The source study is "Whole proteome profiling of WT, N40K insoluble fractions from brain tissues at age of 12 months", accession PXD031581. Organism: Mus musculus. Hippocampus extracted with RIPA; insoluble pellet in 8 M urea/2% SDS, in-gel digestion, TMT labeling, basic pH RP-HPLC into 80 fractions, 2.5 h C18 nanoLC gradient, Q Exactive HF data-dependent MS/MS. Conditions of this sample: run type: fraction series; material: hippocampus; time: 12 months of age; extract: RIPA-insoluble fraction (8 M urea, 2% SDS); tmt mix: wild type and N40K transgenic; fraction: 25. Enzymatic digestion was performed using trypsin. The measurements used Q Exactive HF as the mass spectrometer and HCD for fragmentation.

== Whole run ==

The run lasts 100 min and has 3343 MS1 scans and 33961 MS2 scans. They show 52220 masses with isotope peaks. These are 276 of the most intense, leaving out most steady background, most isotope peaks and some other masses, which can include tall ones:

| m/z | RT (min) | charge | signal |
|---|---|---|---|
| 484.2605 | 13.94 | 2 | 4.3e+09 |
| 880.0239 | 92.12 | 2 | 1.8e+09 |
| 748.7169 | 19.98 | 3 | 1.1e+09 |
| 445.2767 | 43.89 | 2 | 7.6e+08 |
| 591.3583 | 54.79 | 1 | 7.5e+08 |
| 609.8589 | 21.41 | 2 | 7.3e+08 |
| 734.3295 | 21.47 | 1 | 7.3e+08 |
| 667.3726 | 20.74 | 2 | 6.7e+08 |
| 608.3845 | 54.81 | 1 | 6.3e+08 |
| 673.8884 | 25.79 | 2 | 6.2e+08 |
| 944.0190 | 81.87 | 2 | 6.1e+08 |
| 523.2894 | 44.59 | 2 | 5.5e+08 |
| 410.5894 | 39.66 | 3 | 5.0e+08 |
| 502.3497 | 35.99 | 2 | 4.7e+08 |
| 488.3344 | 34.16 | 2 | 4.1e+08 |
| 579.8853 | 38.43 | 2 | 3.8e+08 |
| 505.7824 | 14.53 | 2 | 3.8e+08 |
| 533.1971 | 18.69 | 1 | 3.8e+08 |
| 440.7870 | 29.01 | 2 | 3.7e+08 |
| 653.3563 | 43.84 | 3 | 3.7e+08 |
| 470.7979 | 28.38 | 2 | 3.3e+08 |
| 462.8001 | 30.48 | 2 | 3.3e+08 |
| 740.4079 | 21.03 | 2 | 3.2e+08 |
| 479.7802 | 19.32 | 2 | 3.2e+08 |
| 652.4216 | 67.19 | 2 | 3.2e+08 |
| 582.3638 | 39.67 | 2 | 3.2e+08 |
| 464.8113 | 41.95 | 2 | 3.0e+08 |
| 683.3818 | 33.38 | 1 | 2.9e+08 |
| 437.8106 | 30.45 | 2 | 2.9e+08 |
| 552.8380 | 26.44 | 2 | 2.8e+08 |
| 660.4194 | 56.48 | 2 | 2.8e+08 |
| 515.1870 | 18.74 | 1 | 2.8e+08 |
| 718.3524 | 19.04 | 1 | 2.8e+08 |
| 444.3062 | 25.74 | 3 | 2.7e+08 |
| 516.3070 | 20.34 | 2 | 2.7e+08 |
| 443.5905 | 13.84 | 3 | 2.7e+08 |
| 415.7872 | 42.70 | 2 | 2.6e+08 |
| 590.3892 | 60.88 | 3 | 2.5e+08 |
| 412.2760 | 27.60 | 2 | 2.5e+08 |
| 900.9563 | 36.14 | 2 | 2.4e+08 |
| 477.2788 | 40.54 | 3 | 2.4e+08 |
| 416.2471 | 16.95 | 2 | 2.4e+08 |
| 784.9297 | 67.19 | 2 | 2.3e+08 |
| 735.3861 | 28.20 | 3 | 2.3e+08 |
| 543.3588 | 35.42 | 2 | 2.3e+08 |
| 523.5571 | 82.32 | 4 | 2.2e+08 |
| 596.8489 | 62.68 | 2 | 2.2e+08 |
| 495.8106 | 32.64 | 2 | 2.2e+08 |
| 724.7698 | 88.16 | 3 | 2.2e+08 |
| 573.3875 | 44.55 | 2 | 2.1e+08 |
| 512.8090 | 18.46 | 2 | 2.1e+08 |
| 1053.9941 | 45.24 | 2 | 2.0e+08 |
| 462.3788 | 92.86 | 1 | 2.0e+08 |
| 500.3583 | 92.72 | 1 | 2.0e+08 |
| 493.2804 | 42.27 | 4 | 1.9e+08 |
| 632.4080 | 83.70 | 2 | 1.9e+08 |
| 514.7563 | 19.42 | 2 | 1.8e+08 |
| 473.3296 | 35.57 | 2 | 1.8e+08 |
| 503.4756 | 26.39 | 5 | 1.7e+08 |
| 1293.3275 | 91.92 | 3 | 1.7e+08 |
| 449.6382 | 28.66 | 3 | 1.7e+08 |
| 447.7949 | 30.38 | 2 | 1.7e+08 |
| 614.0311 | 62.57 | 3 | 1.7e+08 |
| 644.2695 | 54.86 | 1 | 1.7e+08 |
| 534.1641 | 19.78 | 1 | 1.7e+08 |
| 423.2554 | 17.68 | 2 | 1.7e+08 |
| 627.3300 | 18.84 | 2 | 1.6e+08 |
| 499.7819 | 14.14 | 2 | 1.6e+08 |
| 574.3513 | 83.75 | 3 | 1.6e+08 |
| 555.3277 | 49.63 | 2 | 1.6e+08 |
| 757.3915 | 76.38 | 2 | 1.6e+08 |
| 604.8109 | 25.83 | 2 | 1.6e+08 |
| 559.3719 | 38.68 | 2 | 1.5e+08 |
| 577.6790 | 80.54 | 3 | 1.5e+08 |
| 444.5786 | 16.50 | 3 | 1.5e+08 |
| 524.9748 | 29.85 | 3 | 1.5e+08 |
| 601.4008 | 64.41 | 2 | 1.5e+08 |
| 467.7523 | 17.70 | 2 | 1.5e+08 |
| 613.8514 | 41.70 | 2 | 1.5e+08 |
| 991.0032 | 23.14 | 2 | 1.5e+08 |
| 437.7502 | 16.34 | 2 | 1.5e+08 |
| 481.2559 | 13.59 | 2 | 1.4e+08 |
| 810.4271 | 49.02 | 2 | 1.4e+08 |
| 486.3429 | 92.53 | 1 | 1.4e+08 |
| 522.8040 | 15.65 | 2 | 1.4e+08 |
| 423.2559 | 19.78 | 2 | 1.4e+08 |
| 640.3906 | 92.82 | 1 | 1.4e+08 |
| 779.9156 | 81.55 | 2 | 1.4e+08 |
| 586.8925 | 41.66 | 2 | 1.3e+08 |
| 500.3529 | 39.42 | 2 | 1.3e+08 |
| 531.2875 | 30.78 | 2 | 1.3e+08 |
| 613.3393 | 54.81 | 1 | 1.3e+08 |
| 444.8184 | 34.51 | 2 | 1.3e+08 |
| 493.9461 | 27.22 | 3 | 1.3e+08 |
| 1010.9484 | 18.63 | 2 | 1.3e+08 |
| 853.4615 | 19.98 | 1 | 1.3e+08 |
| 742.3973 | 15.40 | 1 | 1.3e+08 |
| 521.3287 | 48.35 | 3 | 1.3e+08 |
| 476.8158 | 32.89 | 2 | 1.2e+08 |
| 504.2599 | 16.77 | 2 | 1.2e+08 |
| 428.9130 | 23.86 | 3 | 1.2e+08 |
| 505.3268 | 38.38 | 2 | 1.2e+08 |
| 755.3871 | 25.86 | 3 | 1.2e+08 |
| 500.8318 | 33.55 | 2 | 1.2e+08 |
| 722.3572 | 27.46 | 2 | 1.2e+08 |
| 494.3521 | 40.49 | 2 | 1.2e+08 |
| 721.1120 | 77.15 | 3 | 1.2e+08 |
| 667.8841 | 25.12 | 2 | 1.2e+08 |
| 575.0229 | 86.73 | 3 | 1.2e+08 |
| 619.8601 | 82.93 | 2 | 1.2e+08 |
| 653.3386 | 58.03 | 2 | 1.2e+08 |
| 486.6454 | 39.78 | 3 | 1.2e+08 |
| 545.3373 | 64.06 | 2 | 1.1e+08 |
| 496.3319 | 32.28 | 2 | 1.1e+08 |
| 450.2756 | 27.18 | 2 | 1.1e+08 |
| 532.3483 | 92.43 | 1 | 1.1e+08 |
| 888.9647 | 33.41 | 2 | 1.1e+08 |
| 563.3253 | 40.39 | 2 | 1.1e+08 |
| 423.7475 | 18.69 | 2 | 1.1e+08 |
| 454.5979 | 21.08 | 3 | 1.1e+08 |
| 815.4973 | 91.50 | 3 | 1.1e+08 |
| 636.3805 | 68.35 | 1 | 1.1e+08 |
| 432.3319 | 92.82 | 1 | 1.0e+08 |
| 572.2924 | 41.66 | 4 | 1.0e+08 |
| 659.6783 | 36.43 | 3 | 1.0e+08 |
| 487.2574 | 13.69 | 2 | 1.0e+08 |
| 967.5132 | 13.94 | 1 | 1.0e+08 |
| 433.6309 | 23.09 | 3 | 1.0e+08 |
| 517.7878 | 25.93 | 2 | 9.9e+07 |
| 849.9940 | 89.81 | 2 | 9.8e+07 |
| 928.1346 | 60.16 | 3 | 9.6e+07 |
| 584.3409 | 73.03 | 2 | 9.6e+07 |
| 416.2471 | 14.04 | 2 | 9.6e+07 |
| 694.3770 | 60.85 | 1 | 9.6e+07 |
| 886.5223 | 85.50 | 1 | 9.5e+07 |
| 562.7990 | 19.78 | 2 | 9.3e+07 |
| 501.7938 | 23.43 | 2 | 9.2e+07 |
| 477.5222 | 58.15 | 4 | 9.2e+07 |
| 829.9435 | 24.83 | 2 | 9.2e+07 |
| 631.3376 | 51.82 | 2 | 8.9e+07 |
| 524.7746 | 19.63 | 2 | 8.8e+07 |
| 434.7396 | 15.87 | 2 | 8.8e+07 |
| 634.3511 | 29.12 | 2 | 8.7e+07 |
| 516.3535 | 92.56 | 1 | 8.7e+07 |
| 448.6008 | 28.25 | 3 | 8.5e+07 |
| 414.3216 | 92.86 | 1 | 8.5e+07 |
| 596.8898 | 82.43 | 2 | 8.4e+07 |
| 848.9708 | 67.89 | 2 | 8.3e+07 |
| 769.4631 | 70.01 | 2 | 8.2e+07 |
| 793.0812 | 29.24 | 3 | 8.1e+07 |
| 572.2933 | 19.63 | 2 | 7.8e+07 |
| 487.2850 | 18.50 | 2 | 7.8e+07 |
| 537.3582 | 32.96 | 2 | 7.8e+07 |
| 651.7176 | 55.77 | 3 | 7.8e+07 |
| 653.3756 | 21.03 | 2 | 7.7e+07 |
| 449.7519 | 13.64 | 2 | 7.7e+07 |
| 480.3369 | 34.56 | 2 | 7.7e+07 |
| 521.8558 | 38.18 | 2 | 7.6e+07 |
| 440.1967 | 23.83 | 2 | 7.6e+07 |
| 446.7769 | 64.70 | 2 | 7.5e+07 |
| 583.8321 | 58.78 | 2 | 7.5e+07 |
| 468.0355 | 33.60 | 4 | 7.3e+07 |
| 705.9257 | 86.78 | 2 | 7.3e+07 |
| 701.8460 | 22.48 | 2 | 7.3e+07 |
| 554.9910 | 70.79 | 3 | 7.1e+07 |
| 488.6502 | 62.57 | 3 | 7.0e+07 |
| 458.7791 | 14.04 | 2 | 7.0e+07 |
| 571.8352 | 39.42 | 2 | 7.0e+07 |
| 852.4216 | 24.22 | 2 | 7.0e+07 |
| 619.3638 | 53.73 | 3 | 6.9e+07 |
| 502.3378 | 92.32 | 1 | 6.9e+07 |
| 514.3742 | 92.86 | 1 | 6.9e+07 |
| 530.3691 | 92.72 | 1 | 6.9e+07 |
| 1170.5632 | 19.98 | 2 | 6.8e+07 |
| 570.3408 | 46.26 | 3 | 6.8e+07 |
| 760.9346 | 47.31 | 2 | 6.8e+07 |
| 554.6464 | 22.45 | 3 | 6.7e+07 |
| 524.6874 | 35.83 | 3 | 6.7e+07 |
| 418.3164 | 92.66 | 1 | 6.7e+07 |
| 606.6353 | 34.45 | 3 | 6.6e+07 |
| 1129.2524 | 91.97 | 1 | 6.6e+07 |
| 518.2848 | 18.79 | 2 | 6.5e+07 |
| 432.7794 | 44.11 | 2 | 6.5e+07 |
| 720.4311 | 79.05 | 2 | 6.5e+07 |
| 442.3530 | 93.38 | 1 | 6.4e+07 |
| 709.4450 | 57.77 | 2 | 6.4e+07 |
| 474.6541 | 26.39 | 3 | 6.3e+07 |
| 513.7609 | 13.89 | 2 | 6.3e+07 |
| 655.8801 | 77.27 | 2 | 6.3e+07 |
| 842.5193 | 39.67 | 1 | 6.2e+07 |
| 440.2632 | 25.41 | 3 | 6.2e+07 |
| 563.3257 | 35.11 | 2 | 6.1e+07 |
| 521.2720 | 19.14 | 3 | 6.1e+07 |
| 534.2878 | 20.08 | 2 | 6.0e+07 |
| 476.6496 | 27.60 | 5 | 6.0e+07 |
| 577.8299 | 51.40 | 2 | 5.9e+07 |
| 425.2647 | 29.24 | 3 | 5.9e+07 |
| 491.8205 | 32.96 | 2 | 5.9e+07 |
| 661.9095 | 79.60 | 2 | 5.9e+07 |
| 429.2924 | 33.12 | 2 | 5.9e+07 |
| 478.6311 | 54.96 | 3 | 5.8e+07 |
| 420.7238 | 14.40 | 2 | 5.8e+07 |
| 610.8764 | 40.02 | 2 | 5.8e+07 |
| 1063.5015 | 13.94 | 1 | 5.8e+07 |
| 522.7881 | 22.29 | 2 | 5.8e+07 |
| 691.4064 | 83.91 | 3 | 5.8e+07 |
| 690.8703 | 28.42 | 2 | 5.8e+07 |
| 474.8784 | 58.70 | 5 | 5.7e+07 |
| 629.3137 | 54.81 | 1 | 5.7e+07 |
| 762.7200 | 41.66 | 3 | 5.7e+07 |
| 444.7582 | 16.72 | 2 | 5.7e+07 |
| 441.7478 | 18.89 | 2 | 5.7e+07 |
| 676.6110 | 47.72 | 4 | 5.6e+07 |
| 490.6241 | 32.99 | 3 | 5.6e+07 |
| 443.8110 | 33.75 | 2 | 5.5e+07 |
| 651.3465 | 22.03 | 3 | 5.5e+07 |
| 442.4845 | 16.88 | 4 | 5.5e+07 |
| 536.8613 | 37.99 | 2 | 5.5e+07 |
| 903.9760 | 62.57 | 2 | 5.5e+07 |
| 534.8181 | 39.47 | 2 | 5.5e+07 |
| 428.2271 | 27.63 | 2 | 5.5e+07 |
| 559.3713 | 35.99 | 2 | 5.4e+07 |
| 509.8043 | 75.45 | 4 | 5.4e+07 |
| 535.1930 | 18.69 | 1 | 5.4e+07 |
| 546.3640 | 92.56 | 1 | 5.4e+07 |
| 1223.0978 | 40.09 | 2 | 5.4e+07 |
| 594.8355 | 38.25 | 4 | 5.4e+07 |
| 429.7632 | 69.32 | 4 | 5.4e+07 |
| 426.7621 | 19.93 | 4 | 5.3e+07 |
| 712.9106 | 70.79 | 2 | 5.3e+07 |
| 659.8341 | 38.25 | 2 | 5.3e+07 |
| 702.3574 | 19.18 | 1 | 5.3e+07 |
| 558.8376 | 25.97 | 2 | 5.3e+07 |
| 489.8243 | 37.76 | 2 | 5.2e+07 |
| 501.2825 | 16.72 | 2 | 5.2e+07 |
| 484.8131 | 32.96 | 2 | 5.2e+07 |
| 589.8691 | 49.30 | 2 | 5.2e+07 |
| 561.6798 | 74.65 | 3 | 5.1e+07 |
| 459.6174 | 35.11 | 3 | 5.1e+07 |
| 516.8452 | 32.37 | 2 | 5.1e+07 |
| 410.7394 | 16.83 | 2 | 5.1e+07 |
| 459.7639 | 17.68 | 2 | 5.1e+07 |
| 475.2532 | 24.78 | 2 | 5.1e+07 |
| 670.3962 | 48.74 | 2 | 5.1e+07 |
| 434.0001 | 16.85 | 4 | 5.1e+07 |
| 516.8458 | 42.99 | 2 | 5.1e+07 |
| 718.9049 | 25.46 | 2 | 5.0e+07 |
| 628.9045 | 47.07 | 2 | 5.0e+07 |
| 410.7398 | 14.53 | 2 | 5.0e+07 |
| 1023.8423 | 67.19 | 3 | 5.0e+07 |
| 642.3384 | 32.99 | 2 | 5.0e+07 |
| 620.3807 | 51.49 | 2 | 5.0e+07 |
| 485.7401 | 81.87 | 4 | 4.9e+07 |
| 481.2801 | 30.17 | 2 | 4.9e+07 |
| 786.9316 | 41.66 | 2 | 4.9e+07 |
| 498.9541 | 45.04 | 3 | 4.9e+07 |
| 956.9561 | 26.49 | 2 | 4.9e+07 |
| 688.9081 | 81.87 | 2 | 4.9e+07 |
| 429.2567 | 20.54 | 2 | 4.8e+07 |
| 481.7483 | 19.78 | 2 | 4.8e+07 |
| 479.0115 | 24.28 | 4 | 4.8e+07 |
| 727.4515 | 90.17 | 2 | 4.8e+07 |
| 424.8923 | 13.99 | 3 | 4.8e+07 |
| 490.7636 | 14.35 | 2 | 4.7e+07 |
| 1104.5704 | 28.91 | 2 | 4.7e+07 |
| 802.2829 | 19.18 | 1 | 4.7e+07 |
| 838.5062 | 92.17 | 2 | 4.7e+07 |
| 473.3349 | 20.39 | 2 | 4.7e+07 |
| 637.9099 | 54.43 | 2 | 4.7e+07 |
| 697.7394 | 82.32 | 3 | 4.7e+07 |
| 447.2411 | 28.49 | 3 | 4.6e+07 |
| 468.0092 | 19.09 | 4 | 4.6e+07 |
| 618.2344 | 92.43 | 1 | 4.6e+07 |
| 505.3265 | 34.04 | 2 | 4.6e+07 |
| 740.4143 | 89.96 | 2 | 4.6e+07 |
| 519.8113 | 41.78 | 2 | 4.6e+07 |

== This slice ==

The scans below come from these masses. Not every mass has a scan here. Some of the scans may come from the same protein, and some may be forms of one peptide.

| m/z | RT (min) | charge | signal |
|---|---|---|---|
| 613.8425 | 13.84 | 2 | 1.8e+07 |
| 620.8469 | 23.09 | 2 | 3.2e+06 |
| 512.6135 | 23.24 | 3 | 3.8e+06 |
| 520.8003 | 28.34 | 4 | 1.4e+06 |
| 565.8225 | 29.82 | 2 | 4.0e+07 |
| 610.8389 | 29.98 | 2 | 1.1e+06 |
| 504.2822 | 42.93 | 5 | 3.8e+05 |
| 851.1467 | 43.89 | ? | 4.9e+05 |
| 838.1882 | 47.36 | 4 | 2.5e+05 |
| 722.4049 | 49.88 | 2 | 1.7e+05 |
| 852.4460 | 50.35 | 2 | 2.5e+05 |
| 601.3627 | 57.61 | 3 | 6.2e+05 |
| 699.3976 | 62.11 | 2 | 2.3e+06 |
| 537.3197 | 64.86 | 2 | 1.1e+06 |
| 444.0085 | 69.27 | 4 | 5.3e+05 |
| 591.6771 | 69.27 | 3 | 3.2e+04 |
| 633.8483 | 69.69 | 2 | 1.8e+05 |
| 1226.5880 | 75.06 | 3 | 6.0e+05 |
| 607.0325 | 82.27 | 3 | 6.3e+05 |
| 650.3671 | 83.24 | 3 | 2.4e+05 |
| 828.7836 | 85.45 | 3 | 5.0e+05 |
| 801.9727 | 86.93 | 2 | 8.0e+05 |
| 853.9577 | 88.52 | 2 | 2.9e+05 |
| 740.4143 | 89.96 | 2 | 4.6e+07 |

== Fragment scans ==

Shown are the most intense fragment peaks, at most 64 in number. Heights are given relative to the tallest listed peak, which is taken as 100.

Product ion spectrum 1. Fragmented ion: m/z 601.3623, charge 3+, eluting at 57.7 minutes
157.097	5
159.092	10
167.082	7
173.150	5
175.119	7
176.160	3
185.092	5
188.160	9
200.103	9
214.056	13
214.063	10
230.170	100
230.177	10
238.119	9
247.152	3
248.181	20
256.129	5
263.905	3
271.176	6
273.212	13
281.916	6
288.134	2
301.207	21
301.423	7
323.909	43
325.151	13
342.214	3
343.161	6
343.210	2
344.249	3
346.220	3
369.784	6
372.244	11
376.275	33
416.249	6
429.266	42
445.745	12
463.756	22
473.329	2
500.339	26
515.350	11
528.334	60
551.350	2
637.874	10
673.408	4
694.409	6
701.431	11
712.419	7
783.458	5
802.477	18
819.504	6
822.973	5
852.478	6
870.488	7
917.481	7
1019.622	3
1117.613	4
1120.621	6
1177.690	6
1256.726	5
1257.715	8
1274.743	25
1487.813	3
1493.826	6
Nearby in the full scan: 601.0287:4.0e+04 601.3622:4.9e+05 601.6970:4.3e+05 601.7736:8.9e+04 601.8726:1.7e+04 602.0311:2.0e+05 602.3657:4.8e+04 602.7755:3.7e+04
Labelled peaks: 230.170 is tag ion; 528.334 is b4; 429.266 is b3; 376.275 is y1; 500.339 is a4; 1274.743 is y9; 301.207 is b1; 802.477 is y4-NH3; 273.212 is a1; 372.244 is b2; 701.431 is y3-NH3; 515.350 is y2-NH3; 637.874 is y9²⁺; 159.092 is imm(W); 238.119 is int PSA-H2O; 1257.715 is y9-NH3; 167.082 is int PS-H2O; 870.488 is b8; 712.419 is b6; 852.478 is b8-H2O; 343.161 is int PSAS; 819.504 is y4; 694.409 is b6-H2O; 1177.690 is y8; 783.458 is b7; 185.092 is int PS; 256.129 is int PSA; 1256.726 is y9-H2O; 157.097 is int GV; 344.249 is a2; 1019.622 is y6; 288.134 is int TW
Likeliest peptide: [TMT6plex]-AAGVPSASITWRK[TMT6plex]
Certainty: high, 99%

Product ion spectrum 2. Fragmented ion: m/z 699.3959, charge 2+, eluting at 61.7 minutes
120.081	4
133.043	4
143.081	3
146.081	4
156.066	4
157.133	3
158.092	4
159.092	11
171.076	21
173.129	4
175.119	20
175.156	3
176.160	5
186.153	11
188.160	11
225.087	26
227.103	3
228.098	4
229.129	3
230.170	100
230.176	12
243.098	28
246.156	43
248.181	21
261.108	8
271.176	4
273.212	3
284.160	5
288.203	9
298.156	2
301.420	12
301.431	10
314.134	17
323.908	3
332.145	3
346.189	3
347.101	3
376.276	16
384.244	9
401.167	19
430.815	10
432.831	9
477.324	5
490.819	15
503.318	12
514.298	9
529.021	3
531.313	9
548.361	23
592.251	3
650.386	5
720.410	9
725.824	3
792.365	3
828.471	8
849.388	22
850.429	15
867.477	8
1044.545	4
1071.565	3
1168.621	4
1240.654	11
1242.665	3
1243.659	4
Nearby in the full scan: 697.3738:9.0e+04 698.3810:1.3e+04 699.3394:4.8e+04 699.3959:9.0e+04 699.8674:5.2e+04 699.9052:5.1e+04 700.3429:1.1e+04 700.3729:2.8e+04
Labelled peaks: 230.170 is tag ion; 548.361 is y3; 376.276 is y1; 850.429 is b6; 503.318 is a3; 720.410 is y5; 384.244 is b2; 531.313 is b3; 867.477 is y6; 477.324 is y2; 120.081 is imm(F); 1071.565 is y8
Likeliest peptide: [TMT6plex]-PGFFGDATK[TMT6plex]
Certainty: high, 99%

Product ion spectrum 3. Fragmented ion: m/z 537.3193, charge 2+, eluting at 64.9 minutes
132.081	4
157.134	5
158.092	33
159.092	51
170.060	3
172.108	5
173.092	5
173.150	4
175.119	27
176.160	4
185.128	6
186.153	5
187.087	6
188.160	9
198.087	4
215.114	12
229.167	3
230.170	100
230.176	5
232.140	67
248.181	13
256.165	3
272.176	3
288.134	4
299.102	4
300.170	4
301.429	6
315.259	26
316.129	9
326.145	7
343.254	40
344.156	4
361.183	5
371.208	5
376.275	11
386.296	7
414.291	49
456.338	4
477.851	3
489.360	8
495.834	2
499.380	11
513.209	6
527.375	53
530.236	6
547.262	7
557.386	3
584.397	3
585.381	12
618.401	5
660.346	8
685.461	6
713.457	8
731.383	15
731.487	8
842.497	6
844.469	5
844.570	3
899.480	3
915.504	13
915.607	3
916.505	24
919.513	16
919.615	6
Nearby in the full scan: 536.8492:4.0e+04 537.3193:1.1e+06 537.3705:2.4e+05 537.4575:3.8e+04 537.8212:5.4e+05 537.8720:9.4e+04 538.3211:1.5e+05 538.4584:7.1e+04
Labelled peaks: 230.170 is tag ion; 232.140 is y2; 527.375 is b3; 159.092 is imm(W); 414.291 is b2; 343.254 is b1; 158.092 is y1-NH3; 175.119 is y1; 315.259 is a1; 731.383 is y6; 215.114 is y2-NH3; 499.380 is a3; 316.129 is int WE; 713.457 is b4; 660.346 is y5; 386.296 is a2; 547.262 is y4; 185.128 is int AL; 530.236 is y4-NH3; 842.497 is b5; 685.461 is a4; 361.183 is y3; 157.134 is int AL-CO; 371.208 is int ALW; 288.134 is int WE-CO; 300.170 is int LW; 344.156 is y3-NH3; 272.176 is int LW-CO
Likeliest peptide: [TMT6plex]-LALWEGR
Certainty: fairly high, 85%
Not ruled out: [TMT6plex]-IALWEGR (very low, 15%)

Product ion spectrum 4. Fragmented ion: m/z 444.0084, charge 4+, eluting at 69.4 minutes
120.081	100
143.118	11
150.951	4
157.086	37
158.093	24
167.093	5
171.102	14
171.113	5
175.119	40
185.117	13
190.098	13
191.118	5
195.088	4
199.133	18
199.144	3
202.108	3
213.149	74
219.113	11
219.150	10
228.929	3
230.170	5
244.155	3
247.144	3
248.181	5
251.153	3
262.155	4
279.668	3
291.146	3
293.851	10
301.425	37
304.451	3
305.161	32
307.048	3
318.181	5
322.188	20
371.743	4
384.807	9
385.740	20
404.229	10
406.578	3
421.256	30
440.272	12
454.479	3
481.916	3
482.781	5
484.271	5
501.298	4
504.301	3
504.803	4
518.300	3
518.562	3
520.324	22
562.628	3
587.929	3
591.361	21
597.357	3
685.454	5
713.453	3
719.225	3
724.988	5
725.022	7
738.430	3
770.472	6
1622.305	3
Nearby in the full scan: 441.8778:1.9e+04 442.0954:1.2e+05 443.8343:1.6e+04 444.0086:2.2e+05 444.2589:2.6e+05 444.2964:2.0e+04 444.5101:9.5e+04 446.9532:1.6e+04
Labelled peaks: 120.081 is imm(F); 175.119 is y1; 305.161 is y2-NH3; 421.256 is y3; 158.093 is y1-NH3; 520.324 is y4; 591.361 is y5; 385.740 is b5²⁺; 322.188 is y2; 219.113 is int AF; 143.118 is int AV-CO; 404.229 is y3-NH3; 219.150 is int VF-CO; 770.472 is b5; 171.113 is int AV; 191.118 is int AF-CO; 482.781 is b7²⁺; 167.093 is int GH-CO; 318.181 is int FAV; 230.170 is tag ion; 685.454 is a4; 484.271 is b2-NH3; 195.088 is int GH; 501.298 is b2; 251.153 is b2²⁺; 713.453 is b4; 247.144 is int VF; 738.430 is y6; 597.357 is b3-NH3; 199.144 is int VV; 518.300 is b8²⁺
Likeliest peptide: [TMT6plex]-RDLVGHGAFAVVFR
Certainty: high, 99%

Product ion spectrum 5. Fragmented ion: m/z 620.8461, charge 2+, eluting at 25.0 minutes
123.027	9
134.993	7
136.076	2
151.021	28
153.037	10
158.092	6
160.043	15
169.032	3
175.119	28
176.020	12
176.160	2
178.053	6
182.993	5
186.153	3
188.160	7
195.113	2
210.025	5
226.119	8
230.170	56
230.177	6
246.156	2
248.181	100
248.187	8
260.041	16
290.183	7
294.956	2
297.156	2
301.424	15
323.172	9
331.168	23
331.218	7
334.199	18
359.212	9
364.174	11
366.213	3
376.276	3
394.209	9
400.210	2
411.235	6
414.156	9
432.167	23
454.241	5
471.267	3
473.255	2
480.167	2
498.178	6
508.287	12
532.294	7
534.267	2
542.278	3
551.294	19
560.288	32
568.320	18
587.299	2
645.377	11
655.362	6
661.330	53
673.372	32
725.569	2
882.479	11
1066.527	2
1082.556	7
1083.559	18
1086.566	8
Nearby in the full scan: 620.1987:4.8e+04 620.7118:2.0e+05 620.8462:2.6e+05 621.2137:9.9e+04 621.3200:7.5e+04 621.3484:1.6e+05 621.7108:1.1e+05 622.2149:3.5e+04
Labelled peaks: 230.170 is tag ion; 560.288 is b4; 673.372 is b5; 175.119 is y1; 551.294 is y5-NH3; 568.320 is y5; 882.479 is y9; 645.377 is a5; 323.172 is int PPQ; 394.209 is int PPQA; 359.212 is b1; 532.294 is a4; 331.218 is a1; 158.092 is y1-NH3; 655.362 is b5-H2O; 454.241 is y4-NH3; 542.278 is b4-H2O; 471.267 is y4; 473.255 is b3; 246.156 is y2; 297.156 is int PQA
Likeliest peptide: [TMT6plex]-EGGSLPPQAR
Certainty: high, 99%

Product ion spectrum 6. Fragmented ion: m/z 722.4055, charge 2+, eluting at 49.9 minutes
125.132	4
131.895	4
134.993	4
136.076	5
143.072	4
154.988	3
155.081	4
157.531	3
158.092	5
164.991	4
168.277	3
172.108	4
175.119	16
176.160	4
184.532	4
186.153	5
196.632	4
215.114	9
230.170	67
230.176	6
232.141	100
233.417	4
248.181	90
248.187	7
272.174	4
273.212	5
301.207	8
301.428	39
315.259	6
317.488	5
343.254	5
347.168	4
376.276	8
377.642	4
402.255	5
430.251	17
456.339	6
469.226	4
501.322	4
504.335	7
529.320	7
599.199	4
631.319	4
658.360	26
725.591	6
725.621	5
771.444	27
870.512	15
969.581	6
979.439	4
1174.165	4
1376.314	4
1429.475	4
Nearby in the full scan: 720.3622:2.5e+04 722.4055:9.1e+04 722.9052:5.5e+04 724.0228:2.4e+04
Labelled peaks: 232.141 is y2; 230.170 is tag ion; 771.444 is b5; 658.360 is b4; 430.251 is b2; 175.119 is y1; 870.512 is b6; 215.114 is y2-NH3; 301.207 is b1; 529.320 is b3; 969.581 is b7; 402.255 is a2; 158.092 is y1-NH3; 273.212 is a1; 347.168 is y3; 501.322 is a3
Likeliest peptide: [TMT6plex]-AEVELVVQDGR
Certainty: high, 99%

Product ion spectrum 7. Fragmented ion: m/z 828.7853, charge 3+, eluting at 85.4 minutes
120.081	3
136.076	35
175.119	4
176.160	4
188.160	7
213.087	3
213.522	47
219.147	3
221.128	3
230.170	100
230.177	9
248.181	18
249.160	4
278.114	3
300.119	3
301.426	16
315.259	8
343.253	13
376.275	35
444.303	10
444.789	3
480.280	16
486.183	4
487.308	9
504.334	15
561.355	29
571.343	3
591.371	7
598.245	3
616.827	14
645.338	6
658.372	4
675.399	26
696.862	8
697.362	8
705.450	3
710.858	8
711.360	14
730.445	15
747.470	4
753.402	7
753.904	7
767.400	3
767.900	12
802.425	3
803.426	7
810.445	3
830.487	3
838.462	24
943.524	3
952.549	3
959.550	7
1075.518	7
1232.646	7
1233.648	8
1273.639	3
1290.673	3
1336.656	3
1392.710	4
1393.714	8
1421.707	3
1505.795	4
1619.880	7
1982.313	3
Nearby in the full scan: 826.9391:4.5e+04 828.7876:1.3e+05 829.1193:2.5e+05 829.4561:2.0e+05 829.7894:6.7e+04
Labelled peaks: 230.170 is tag ion; 136.076 is imm(Y); 376.275 is y1; 561.355 is y3; 675.399 is y4; 838.462 is y5; 480.280 is b6²⁺; 730.445 is b4-NH3; 504.334 is y2; 616.827 is b9²⁺; 343.253 is b1; 444.303 is b2; 487.308 is y2-NH3; 710.858 is b11²⁺; 315.259 is a1; 1233.648 is b9 isotope; 1232.646 is b9; 591.371 is b3; 959.550 is b6; 645.338 is b10²⁺; 658.372 is y4-NH3; 747.470 is b4; 486.183 is int PDSAD; 120.081 is imm(F); 767.400 is b12²⁺; 213.087 is int PD; 278.114 is int YN; 300.119 is int PDS
Likeliest peptide: [TMT6plex]-ITFRPDSADGMLLYNGQK[TMT6plex]
Certainty: high, 99%

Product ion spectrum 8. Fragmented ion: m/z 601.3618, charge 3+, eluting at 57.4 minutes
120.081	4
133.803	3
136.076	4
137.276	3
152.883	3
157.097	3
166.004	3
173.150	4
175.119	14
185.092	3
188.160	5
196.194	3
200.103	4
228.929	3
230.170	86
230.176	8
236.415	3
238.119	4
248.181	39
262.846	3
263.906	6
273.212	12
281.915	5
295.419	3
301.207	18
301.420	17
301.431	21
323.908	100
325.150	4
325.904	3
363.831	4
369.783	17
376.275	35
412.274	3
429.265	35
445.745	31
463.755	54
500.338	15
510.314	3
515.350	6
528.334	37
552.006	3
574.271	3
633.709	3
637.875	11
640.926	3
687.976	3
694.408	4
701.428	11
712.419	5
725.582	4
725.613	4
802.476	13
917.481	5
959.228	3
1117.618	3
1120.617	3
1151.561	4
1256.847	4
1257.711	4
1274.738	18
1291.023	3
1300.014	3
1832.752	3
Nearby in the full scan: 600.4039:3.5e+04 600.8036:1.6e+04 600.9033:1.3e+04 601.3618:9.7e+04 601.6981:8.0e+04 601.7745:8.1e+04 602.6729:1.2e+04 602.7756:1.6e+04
Same precursor as scan 1 and at about the same time. The peaks in common include scan 1's b1, b3, b4, b6, y1, y9 and y9²⁺.
Labelled peaks: 230.170 is tag ion; 528.334 is b4; 376.275 is y1; 429.265 is b3; 301.207 is b1; 1274.738 is y9; 500.338 is a4; 802.476 is y4-NH3; 273.212 is a1; 637.875 is y9²⁺; 701.428 is y3-NH3; 515.350 is y2-NH3; 712.419 is b6; 1257.711 is y9-NH3; 694.408 is b6-H2O; 510.314 is y6²⁺
Likeliest peptide: [TMT6plex]-AAGVPSASITWRK[TMT6plex]
Certainty: high, 99%

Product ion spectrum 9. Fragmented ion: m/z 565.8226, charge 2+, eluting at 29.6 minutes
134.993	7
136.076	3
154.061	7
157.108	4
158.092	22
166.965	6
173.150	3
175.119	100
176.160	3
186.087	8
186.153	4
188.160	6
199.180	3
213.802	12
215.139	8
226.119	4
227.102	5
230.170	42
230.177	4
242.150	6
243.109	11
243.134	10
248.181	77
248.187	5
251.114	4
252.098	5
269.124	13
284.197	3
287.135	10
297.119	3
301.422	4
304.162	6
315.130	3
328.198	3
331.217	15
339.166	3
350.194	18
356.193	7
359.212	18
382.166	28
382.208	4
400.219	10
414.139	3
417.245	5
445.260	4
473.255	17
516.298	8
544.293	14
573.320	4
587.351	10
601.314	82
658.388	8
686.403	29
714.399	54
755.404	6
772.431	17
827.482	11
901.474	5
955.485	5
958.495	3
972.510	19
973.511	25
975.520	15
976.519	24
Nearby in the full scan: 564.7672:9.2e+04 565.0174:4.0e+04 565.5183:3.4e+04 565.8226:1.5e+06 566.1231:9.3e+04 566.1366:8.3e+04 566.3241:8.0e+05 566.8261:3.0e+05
Labelled peaks: 175.119 is y1; 601.314 is b4; 714.399 is b5; 230.170 is tag ion; 686.403 is a5; 158.092 is y1-NH3; 359.212 is b1; 473.255 is b2; 772.431 is y7; 331.217 is a1; 544.293 is b3; 827.482 is b6; 243.109 is int NAG; 287.135 is y2-NH3; 400.219 is y3-NH3; 587.351 is y5; 243.134 is int LE; 215.139 is int LE-CO; 658.388 is y6; 186.087 is int NA; 516.298 is a3; 356.193 is int NAGL; 304.162 is y2; 242.150 is int AGL; 755.404 is y7-NH3; 417.245 is y3; 573.320 is a4; 445.260 is a2; 157.108 is y1-H2O; 284.197 is int GLL
Likeliest peptide: [TMT6plex]-ENAGLLER
Certainty: high, 99%

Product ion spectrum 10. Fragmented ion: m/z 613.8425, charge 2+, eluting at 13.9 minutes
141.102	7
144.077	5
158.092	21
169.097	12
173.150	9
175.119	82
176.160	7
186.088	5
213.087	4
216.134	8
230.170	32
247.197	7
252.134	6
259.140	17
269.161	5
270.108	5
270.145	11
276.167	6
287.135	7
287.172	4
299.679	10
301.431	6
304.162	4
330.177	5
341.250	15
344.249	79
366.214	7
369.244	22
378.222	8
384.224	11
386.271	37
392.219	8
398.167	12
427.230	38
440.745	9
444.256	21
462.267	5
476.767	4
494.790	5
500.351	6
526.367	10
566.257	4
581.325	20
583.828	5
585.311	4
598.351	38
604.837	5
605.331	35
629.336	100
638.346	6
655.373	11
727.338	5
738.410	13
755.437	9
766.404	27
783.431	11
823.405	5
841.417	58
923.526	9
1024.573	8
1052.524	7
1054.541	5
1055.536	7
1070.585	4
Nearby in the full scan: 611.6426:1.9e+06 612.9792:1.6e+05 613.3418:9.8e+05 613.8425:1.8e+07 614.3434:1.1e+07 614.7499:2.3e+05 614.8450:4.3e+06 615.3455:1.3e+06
Labelled peaks: 629.336 is y6; 175.119 is y1; 841.417 is y8; 427.230 is y4-NH3; 598.351 is b3; 386.271 is b1; 605.331 is parent-NH3²⁺; 230.170 is tag ion; 766.404 is b5-NH3; 444.256 is y4; 158.092 is y1-NH3; 581.325 is b3-NH3; 259.140 is y2-NH3; 169.097 is int PA; 398.167 is int PDGQ; 783.431 is b5; 270.145 is int PAT; 655.373 is b4; 755.437 is a5; 440.745 is b6²⁺; 392.219 is b5²⁺; 141.102 is int PA-CO; 252.134 is int PAT-H2O; 638.346 is b4-NH3; 276.167 is y2; 727.338 is y7-NH3; 330.177 is y3-NH3; 604.837 is parent-H2O²⁺; 186.088 is int GQ; 270.108 is int PDG; 823.405 is y8-H2O; 213.087 is int PD; 566.257 is int PDGQPA
Likeliest peptide: [TMT6plex]-RPDGQPATR
Certainty: high, 99%

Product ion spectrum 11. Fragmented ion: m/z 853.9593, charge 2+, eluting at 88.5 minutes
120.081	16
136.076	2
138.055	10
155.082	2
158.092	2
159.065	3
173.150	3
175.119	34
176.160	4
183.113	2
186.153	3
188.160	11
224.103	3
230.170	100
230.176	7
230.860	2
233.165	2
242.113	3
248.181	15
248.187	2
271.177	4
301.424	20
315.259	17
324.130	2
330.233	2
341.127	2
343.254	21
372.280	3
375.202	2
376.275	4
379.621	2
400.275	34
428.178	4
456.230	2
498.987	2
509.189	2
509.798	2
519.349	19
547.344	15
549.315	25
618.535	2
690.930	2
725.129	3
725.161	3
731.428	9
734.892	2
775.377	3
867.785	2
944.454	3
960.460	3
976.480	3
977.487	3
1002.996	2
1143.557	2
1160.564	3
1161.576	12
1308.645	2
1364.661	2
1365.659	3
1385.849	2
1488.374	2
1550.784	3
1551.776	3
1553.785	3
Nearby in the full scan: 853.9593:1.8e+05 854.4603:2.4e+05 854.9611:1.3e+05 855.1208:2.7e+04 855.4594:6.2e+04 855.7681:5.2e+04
Labelled peaks: 230.170 is tag ion; 400.275 is b2; 175.119 is y1; 549.315 is y4; 343.254 is b1; 519.349 is a3; 315.259 is a1; 120.081 is imm(F); 547.344 is b3; 731.428 is b5; 428.178 is int PGSAD; 271.177 is y2-NH3; 1365.659 is y13 isotope; 977.487 is y9 isotope; 1160.564 is y11; 372.280 is a2; 976.480 is y9; 242.113 is int SPG; 224.103 is int SPG-H2O; 375.202 is int NFL; 1364.661 is y13; 155.082 is int PG; 158.092 is y1-NH3
Likeliest peptide: [TMT6plex]-LGFPSPGSADNFLR
Certainty: medium, 70%

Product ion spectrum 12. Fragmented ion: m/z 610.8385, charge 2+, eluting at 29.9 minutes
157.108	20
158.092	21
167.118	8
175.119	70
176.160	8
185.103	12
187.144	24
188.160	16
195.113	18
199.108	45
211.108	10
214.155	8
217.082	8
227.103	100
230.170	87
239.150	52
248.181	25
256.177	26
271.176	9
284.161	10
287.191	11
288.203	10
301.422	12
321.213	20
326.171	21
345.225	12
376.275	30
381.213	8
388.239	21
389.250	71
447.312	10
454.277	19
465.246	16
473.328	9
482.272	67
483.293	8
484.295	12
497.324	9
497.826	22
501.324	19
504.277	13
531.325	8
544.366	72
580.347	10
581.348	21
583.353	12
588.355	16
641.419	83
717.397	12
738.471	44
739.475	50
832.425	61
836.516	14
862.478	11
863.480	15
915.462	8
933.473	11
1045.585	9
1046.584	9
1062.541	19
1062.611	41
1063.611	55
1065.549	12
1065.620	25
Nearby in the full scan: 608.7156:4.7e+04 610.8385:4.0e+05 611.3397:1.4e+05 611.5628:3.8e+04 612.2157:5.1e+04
Labelled peaks: 230.170 is tag ion; 389.250 is y3; 175.119 is y1; 832.425 is b6; 388.239 is b2; 158.092 is y1-NH3; 157.108 is y1-H2O; 501.324 is b3; 588.355 is b4; 504.277 is y4; 717.397 is b5; 933.473 is b7; 287.191 is b1; 288.203 is y2; 473.328 is a3; 271.176 is y2-NH3; 915.462 is b7-H2O
Likeliest peptide: [TMT6plex]-GTLSEDTIR
Certainty: low, 60%
Not ruled out: [TMT6plex]-GTISEDTIR (very low, 35%)

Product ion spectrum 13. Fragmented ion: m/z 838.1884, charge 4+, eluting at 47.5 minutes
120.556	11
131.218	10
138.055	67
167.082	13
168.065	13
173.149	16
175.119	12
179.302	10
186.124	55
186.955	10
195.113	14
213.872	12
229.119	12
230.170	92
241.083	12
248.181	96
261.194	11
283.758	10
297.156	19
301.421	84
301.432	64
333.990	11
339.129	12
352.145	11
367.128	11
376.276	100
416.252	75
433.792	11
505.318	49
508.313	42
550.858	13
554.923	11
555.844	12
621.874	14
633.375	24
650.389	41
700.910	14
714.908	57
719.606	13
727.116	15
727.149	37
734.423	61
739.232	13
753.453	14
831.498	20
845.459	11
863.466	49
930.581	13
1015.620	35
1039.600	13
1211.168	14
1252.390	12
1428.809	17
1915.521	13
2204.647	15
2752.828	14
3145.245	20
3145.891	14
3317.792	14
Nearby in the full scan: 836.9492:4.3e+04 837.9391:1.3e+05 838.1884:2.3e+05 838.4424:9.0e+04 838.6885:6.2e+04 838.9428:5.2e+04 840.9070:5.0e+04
Labelled peaks: none made
Likeliest peptide: no reliable match

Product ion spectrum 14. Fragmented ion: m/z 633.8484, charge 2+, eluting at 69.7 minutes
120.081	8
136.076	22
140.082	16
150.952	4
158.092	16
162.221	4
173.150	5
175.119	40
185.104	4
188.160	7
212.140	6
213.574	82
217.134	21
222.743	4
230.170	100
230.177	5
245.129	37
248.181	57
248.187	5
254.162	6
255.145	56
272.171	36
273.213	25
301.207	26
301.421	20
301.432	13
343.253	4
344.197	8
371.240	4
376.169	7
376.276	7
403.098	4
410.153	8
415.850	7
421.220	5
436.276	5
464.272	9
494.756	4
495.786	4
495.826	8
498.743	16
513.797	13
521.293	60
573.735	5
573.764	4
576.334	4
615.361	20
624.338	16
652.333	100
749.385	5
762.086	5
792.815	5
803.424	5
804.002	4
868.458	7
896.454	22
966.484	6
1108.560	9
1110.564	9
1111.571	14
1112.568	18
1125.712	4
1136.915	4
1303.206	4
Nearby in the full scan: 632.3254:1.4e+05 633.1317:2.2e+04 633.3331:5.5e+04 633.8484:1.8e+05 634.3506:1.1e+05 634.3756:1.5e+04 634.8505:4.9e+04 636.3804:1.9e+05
Labelled peaks: 230.170 is tag ion; 652.333 is b4; 521.293 is b3; 255.145 is y2-NH3; 175.119 is y1; 245.129 is int PF; 272.171 is y2; 301.207 is b1; 273.213 is a1; 136.076 is imm(Y); 896.454 is b6; 217.134 is int PF-CO; 615.361 is y5; 624.338 is a4; 158.092 is y1-NH3; 464.272 is b2; 344.197 is int PFV; 120.081 is imm(F); 868.458 is a6; 376.169 is int MPF; 254.162 is y2-H2O; 966.484 is y8; 803.424 is y7; 749.385 is b5; 436.276 is a2; 371.240 is y3
Likeliest peptide: [TMT6plex]-AYGMPFVPR
Certainty: high, 99%

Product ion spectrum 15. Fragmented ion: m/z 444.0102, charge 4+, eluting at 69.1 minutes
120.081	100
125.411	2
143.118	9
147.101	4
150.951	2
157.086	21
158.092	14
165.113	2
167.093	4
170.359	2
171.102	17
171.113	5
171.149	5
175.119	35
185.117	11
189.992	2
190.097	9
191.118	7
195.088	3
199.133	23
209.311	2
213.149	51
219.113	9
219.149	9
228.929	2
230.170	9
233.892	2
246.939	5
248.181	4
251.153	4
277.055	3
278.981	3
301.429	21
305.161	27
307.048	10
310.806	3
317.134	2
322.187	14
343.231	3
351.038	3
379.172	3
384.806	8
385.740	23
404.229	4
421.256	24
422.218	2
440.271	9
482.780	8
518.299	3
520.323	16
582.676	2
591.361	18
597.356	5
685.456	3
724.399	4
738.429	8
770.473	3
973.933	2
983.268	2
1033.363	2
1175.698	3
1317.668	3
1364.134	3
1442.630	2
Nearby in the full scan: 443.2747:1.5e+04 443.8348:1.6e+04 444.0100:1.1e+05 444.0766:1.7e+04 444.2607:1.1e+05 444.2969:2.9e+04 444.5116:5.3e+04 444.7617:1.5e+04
Same precursor as scan 4 and at about the same time. Recurring here: that scan's b7²⁺, b8²⁺, y1, y2, y3, y4, y5 and y6.
Labelled peaks: 120.081 is imm(F); 175.119 is y1; 305.161 is y2-NH3; 421.256 is y3; 385.740 is b5²⁺; 591.361 is y5; 520.323 is y4; 322.187 is y2; 158.092 is y1-NH3; 219.113 is int AF; 230.170 is tag ion; 143.118 is int AV-CO; 738.429 is y6; 482.780 is b7²⁺; 191.118 is int AF-CO; 171.113 is int AV; 597.356 is b3-NH3; 167.093 is int GH-CO; 404.229 is y3-NH3; 251.153 is b2²⁺; 518.299 is b8²⁺; 770.473 is b5; 195.088 is int GH
Likeliest peptide: [TMT6plex]-RDLVGHGAFAVVFR
Certainty: high, 99%

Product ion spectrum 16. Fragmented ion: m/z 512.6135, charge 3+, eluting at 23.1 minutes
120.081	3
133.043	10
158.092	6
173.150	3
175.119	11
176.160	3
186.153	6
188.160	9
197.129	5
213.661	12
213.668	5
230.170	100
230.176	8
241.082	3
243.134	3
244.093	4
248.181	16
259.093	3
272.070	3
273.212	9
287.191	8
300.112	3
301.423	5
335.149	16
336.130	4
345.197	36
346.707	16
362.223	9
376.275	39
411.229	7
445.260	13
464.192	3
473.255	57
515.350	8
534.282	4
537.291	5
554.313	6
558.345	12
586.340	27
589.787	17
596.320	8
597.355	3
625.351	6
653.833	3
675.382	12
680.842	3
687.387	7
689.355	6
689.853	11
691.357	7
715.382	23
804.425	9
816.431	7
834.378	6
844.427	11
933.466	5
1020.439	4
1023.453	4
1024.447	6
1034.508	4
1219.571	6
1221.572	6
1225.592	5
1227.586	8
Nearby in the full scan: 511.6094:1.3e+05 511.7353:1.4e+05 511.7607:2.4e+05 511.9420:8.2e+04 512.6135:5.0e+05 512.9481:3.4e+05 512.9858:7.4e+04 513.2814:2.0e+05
Labelled peaks: 230.170 is tag ion; 473.255 is b2; 376.275 is y1; 345.197 is b1; 586.340 is b3; 715.382 is b4; 346.707 is y3²⁺; 445.260 is a2; 675.382 is y3-NH3; 558.345 is a3; 844.427 is b5; 133.043 is imm(C(cam)); 804.425 is y4-NH3; 515.350 is y2-NH3; 596.320 is y7²⁺; 411.229 is y4²⁺; 687.387 is a4; 816.431 is a5; 933.466 is y5-NH3; 241.082 is int EE-H2O; 243.134 is int LE; 259.093 is int EE
Likeliest peptide: [TMT6plex]-DQLEEC[Carbamidomethyl]RK[TMT6plex]
Certainty: high, 99%

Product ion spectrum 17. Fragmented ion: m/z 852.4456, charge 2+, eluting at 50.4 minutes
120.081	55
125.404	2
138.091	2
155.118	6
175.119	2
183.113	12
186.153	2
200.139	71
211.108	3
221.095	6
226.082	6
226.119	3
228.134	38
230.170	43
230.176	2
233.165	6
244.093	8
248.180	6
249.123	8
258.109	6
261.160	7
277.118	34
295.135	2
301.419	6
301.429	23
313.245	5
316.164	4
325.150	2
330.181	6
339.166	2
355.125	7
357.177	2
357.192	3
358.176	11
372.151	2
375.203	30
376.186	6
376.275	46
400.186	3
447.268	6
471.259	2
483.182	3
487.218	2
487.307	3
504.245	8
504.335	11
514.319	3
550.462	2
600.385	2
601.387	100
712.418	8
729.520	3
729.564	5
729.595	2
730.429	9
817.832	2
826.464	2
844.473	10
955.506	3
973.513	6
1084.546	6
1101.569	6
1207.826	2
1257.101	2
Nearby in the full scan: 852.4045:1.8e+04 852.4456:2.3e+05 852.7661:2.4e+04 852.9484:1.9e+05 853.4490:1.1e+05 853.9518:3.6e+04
Labelled peaks: 601.387 is y3; 200.139 is a2; 120.081 is imm(F); 376.275 is y1; 230.170 is tag ion; 228.134 is b2; 277.118 is int FE; 375.203 is b3; 504.335 is y2; 358.176 is b3-NH3; 844.473 is y5; 730.429 is y4; 249.123 is int FE-CO; 504.245 is b4; 712.418 is y4-H2O; 244.093 is int EN; 261.160 is int LF; 226.082 is int EN-H2O; 973.513 is y6; 1084.546 is y7-NH3; 1101.569 is y7; 258.109 is int QE; 376.186 is int FEV; 233.165 is int LF-CO; 211.108 is b2-NH3; 487.307 is y2-NH3; 357.192 is b3-H2O; 226.119 is int PQ; 955.506 is y6-H2O; 339.166 is int EVQ-H2O; 357.177 is int EVQ; 372.151 is int QEN; 826.464 is y5-H2O; 487.218 is b4-NH3
Likeliest peptide: NLFEVQENEPQK[TMT6plex]
Certainty: high, 99%

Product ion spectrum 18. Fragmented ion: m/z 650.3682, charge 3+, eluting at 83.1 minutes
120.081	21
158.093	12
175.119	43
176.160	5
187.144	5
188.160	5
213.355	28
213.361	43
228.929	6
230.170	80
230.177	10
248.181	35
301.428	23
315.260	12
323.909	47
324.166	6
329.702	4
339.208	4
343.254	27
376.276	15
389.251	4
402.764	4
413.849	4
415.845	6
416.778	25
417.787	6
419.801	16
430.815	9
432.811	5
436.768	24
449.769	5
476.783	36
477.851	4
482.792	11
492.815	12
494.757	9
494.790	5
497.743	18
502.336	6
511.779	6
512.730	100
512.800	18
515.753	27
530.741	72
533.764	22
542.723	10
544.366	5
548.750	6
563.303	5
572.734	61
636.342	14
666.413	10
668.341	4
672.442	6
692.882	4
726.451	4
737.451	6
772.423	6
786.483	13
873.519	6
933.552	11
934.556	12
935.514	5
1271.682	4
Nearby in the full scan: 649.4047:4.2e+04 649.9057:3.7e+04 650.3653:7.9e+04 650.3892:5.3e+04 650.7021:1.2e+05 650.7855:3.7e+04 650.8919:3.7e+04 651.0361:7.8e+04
Labelled peaks: 230.170 is tag ion; 175.119 is y1; 343.254 is b1; 120.081 is imm(F); 786.483 is y7; 315.260 is a1; 158.093 is y1-NH3; 934.556 is y8 isotope; 933.552 is y8; 666.413 is b4-NH3; 672.442 is y6; 737.451 is b5-NH3; 502.336 is y4; 389.251 is y3
Likeliest peptide: [TMT6plex]-LPSRAM[Oxidation]DFNGILTIR
Certainty: fairly high, 95%

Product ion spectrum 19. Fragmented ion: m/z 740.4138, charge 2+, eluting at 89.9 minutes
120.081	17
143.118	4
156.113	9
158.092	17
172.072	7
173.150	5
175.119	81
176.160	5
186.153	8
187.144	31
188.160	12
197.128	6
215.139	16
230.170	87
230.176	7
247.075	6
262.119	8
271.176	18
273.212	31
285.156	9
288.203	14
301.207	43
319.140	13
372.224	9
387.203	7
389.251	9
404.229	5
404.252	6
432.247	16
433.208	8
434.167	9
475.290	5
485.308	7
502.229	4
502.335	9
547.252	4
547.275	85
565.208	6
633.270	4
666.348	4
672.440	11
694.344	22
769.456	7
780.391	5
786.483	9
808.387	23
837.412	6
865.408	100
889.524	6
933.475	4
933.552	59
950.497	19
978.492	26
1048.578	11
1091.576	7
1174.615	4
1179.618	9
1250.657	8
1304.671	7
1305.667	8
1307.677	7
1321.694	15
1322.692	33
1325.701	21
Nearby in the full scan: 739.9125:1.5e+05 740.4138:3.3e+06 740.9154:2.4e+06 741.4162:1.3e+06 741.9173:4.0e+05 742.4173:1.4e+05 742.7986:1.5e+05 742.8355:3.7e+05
Compared with scan 18, this peptide measures about 469.27 Da lighter. Recurring here: that scan's y1, y3, y4, y6, y7 and y8.
Labelled peaks: 865.408 is b6; 230.170 is tag ion; 547.275 is b3; 175.119 is y1; 933.552 is y8; 301.207 is b1; 187.144 is int LT-CO; 273.212 is a1; 978.492 is b7; 808.387 is b5; 694.344 is b4; 950.497 is a7; 271.176 is y2-NH3; 158.092 is y1-NH3; 120.081 is imm(F); 215.139 is int LT; 432.247 is b2; 288.203 is y2; 319.140 is int FNG; 1048.578 is y9; 672.440 is y6; 1179.618 is y10; 434.167 is int DFNG; 285.156 is int NGI; 786.483 is y7; 372.224 is y3-NH3; 389.251 is y3; 502.335 is y4; 262.119 is int FN; 769.456 is y7-NH3; 1091.576 is b8; 172.072 is int NG; 485.308 is y4-NH3; 837.412 is a6; 197.128 is int LT-H2O; 247.075 is int MD; 404.252 is a2; 780.391 is a5; 666.348 is a4; 1174.615 is b9-H2O
Likeliest peptide: [TMT6plex]-AMDFNGILTIR
Certainty: high, 99%

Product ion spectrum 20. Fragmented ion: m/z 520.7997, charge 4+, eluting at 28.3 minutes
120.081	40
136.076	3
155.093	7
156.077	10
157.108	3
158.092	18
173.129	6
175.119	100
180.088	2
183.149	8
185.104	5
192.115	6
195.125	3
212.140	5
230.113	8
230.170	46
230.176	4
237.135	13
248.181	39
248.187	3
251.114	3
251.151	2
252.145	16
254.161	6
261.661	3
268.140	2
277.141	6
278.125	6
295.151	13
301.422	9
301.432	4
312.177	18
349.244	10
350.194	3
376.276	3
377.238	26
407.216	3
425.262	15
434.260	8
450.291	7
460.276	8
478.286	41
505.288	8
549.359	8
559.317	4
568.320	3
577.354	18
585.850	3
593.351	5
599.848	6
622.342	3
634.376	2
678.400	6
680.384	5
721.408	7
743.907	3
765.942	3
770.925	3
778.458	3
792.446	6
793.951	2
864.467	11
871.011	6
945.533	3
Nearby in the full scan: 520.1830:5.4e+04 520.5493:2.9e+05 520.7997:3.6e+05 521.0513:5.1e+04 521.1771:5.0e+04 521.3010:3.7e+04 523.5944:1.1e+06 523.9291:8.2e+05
Labelled peaks: 175.119 is y1; 230.170 is tag ion; 478.286 is b2; 120.081 is imm(F); 377.238 is b1; 312.177 is y2; 158.092 is y1-NH3; 577.354 is b3; 425.262 is y3; 295.151 is y2-NH3; 864.467 is y8; 349.244 is a1; 460.276 is b2-H2O; 505.288 is y4-NH3; 549.359 is a3; 230.113 is int TQ; 450.291 is a2; 678.400 is b4; 254.161 is int RP; 792.446 is y14-H2O²⁺; 599.848 is b8-NH3²⁺; 593.351 is y5; 680.384 is y6; 559.317 is y10²⁺; 157.108 is y1-H2O; 261.661 is y4²⁺; 945.533 is b6-NH3; 770.925 is b12-NH3²⁺; 568.320 is y15³⁺; 251.151 is int LH
Likeliest peptide: [TMT6plex]-FTVTQRPRPSSAPLHR as its M+1 isotope
Certainty: high, 99%

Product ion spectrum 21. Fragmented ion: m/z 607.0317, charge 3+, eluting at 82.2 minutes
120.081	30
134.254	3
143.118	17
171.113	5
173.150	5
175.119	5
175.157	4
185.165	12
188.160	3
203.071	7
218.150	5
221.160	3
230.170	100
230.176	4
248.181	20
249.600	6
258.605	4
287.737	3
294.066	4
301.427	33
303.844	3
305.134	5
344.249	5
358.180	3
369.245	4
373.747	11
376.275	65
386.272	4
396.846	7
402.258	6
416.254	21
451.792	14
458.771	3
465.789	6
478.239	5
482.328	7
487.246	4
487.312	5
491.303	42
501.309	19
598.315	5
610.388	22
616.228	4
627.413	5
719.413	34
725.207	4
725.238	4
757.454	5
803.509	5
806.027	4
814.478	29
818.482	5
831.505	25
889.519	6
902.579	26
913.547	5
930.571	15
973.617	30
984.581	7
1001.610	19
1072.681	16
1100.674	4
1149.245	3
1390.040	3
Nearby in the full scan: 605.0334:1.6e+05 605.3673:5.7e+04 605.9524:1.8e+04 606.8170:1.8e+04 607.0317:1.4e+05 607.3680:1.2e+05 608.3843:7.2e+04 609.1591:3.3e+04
Labelled peaks: 230.170 is tag ion; 376.275 is y1; 491.303 is y2; 719.413 is y4; 973.617 is a7; 120.081 is imm(F); 814.478 is b5-NH3; 902.579 is a6; 831.505 is b5; 610.388 is b3-NH3; 416.254 is b5²⁺; 501.309 is b7²⁺; 1001.610 is b7; 143.118 is int VA-CO; 1072.681 is a8; 930.571 is b6; 482.328 is b2-NH3; 984.581 is b7-NH3; 465.789 is b6²⁺; 889.519 is y6; 818.482 is y5; 627.413 is b3; 803.509 is a5; 913.547 is b6-NH3; 757.454 is b4-NH3; 171.113 is int VA; 1100.674 is b8; 386.272 is b1
Likeliest peptide: [TMT6plex]-RLQFGVAVLDDK[TMT6plex]
Certainty: fairly high, 85%
Not ruled out: [TMT6plex]-RLQFGVAVIDDK[TMT6plex] (very low, 15%)

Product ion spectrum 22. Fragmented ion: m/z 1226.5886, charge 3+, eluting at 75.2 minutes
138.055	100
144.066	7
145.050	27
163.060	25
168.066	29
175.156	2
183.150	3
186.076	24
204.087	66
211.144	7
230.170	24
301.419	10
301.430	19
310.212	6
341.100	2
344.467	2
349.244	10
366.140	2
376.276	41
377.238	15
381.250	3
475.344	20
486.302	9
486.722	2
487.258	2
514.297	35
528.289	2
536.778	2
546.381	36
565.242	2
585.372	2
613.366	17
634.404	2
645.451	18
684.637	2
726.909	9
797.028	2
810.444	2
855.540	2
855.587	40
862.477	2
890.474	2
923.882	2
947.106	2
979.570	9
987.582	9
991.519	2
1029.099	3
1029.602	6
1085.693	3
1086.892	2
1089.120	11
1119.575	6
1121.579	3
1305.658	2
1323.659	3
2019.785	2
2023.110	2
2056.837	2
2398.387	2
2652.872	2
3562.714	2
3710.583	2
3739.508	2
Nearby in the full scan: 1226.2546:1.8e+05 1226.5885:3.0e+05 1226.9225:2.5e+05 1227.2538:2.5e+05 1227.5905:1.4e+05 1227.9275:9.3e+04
Labelled peaks: 138.055 is oxonium HexNAc fragment; 204.087 is oxonium HexNAc; 376.276 is y1; 855.587 is y6; 546.381 is y3; 514.297 is b2; 168.066 is oxonium HexNAc-2H2O; 230.170 is tag ion; 186.076 is oxonium HexNAc-H2O; 475.344 is y2; 645.451 is y4; 613.366 is b3; 377.238 is b1; 1089.120 is Y1²⁺; 349.244 is a1; 486.302 is a2; 987.582 is Y0²⁺; 144.066 is oxonium HexNAc fragment; 211.144 is int PL; 310.212 is int PLV; 1119.575 is b7; 381.250 is int PLVA; 183.150 is int PL-CO; 862.477 is a5; 890.474 is b5; 585.372 is a3; 487.258 is b6-H2O²⁺; 991.519 is b6; 366.140 is oxonium HexHexNAc
Likeliest peptide: [TMT6plex]-FHVN[Glycan:HexNAc2Hex8]YTQPLVAVK[TMT6plex] as its M+1 isotope
Certainty: fairly high, 90%

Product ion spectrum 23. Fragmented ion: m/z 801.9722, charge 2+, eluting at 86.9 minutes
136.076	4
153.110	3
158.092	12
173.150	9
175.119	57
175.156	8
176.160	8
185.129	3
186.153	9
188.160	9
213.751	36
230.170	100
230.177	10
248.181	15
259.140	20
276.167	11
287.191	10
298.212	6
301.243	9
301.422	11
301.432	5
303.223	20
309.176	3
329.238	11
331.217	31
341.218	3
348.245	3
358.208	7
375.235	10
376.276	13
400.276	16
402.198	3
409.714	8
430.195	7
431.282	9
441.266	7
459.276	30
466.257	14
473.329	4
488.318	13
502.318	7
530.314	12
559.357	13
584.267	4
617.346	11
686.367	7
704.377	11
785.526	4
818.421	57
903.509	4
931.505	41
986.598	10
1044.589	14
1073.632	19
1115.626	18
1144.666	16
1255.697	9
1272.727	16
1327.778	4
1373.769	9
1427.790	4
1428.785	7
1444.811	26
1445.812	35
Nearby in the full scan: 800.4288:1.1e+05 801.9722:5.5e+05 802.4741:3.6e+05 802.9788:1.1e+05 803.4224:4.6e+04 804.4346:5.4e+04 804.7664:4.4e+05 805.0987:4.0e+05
Labelled peaks: 230.170 is tag ion; 175.119 is y1; 818.421 is b6; 931.505 is b7; 331.217 is b1; 459.276 is b2; 303.223 is a1; 259.140 is y2-NH3; 1073.632 is y10; 1115.626 is b9; 1272.727 is y12; 1144.666 is y11; 1044.589 is b8; 559.357 is y5; 488.318 is y4; 530.314 is b3; 158.092 is y1-NH3; 704.377 is b5; 617.346 is b4; 276.167 is y2; 986.598 is y9; 375.235 is y3; 1255.697 is y12-NH3; 431.282 is a2; 441.266 is b2-H2O; 358.208 is y3-NH3; 502.318 is a3; 686.367 is b5-H2O; 298.212 is int LLA; 903.509 is a7; 785.526 is y7; 1327.778 is b11; 185.129 is int LA; 341.218 is int NLL; 402.198 is int SSNL
Likeliest peptide: [TMT6plex]-TQASSNLLALVTR
Certainty: high, 99%

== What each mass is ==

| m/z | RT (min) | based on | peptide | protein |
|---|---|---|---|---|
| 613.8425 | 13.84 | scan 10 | [TMT6plex]-RPDGQPATR | Hspg2 |
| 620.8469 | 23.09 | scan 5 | [TMT6plex]-EGGSLPPQAR | a variant or close relative of Hspg2 |
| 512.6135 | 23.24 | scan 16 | [TMT6plex]-DQLEEC[Carbamidomethyl]RK[TMT6plex] | Exoc5 |
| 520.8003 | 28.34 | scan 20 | [TMT6plex]-FTVTQRPRPSSAPLHR as its M+1 isotope | a variant or close relative of Hspg2 |
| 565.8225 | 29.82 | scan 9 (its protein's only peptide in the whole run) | [TMT6plex]-ENAGLLER | Iqsec1 (rests on one peptide) |
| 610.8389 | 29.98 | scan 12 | [TMT6plex]-GTLSEDTIR (I or L uncertain) | Ulk2 (or a close relative) |
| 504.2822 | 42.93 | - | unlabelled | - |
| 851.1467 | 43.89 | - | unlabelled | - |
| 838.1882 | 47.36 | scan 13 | unlabelled | - |
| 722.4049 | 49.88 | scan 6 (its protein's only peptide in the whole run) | [TMT6plex]-AEVELVVQDGR | Vascular cell adhesion protein 1 (Q544V4) (rests on one peptide) |
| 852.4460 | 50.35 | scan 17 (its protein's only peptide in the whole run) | NLFEVQENEPQK[TMT6plex] | Cacna2d2 (rests on one peptide) |
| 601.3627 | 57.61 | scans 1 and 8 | [TMT6plex]-AAGVPSASITWRK[TMT6plex] | Hspg2 |
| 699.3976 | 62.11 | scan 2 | [TMT6plex]-PGFFGDATK[TMT6plex] | Hspg2 |
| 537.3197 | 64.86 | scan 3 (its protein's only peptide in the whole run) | [TMT6plex]-LALWEGR | Farp1 (rests on one peptide) |
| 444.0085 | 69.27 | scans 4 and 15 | [TMT6plex]-RDLVGHGAFAVVFR | Ulk2 |
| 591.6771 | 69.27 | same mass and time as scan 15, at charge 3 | [TMT6plex]-RDLVGHGAFAVVFR | Ulk2 |
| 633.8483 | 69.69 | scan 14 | [TMT6plex]-AYGMPFVPR | Ajm1 |
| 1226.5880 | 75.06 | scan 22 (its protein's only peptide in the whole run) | [TMT6plex]-FHVN[Glycan:HexNAc2Hex8]YTQPLVAVK[TMT6plex] as its M+1 isotope | Atp1b2 (rests on one peptide) |
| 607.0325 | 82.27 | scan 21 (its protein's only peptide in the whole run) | [TMT6plex]-RLQFGVAVLDDK[TMT6plex] | Klhl5 (rests on one peptide) |
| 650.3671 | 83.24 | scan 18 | [TMT6plex]-LPSRAM[Oxidation]DFNGILTIR | Hspg2 |
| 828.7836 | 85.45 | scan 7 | [TMT6plex]-ITFRPDSADGMLLYNGQK[TMT6plex] | Hspg2 |
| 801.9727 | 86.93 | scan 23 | [TMT6plex]-TQASSNLLALVTR | Ulk2 |
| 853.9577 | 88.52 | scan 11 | [TMT6plex]-LGFPSPGSADNFLR (uncertain) | Ajm1, if the peptide is right |
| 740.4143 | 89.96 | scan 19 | [TMT6plex]-AMDFNGILTIR | Hspg2 |

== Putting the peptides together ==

- Scans 1, 2, 5, 7, 8, 10, 18, 19 and 20: 8 peptides of Basement membrane-specific heparan sulfate proteoglycan core protein (Hspg2, Q05793) or of its close relatives.
- Scans 4, 12, 15 and 23: 3 peptides of Serine/threonine-protein kinase ULK2 (Ulk2, Q9QY01). These scans cover residues 12-25, 101-109 and 613-625 of its 1037 residues. 1 of the peptides could also come from a close relative.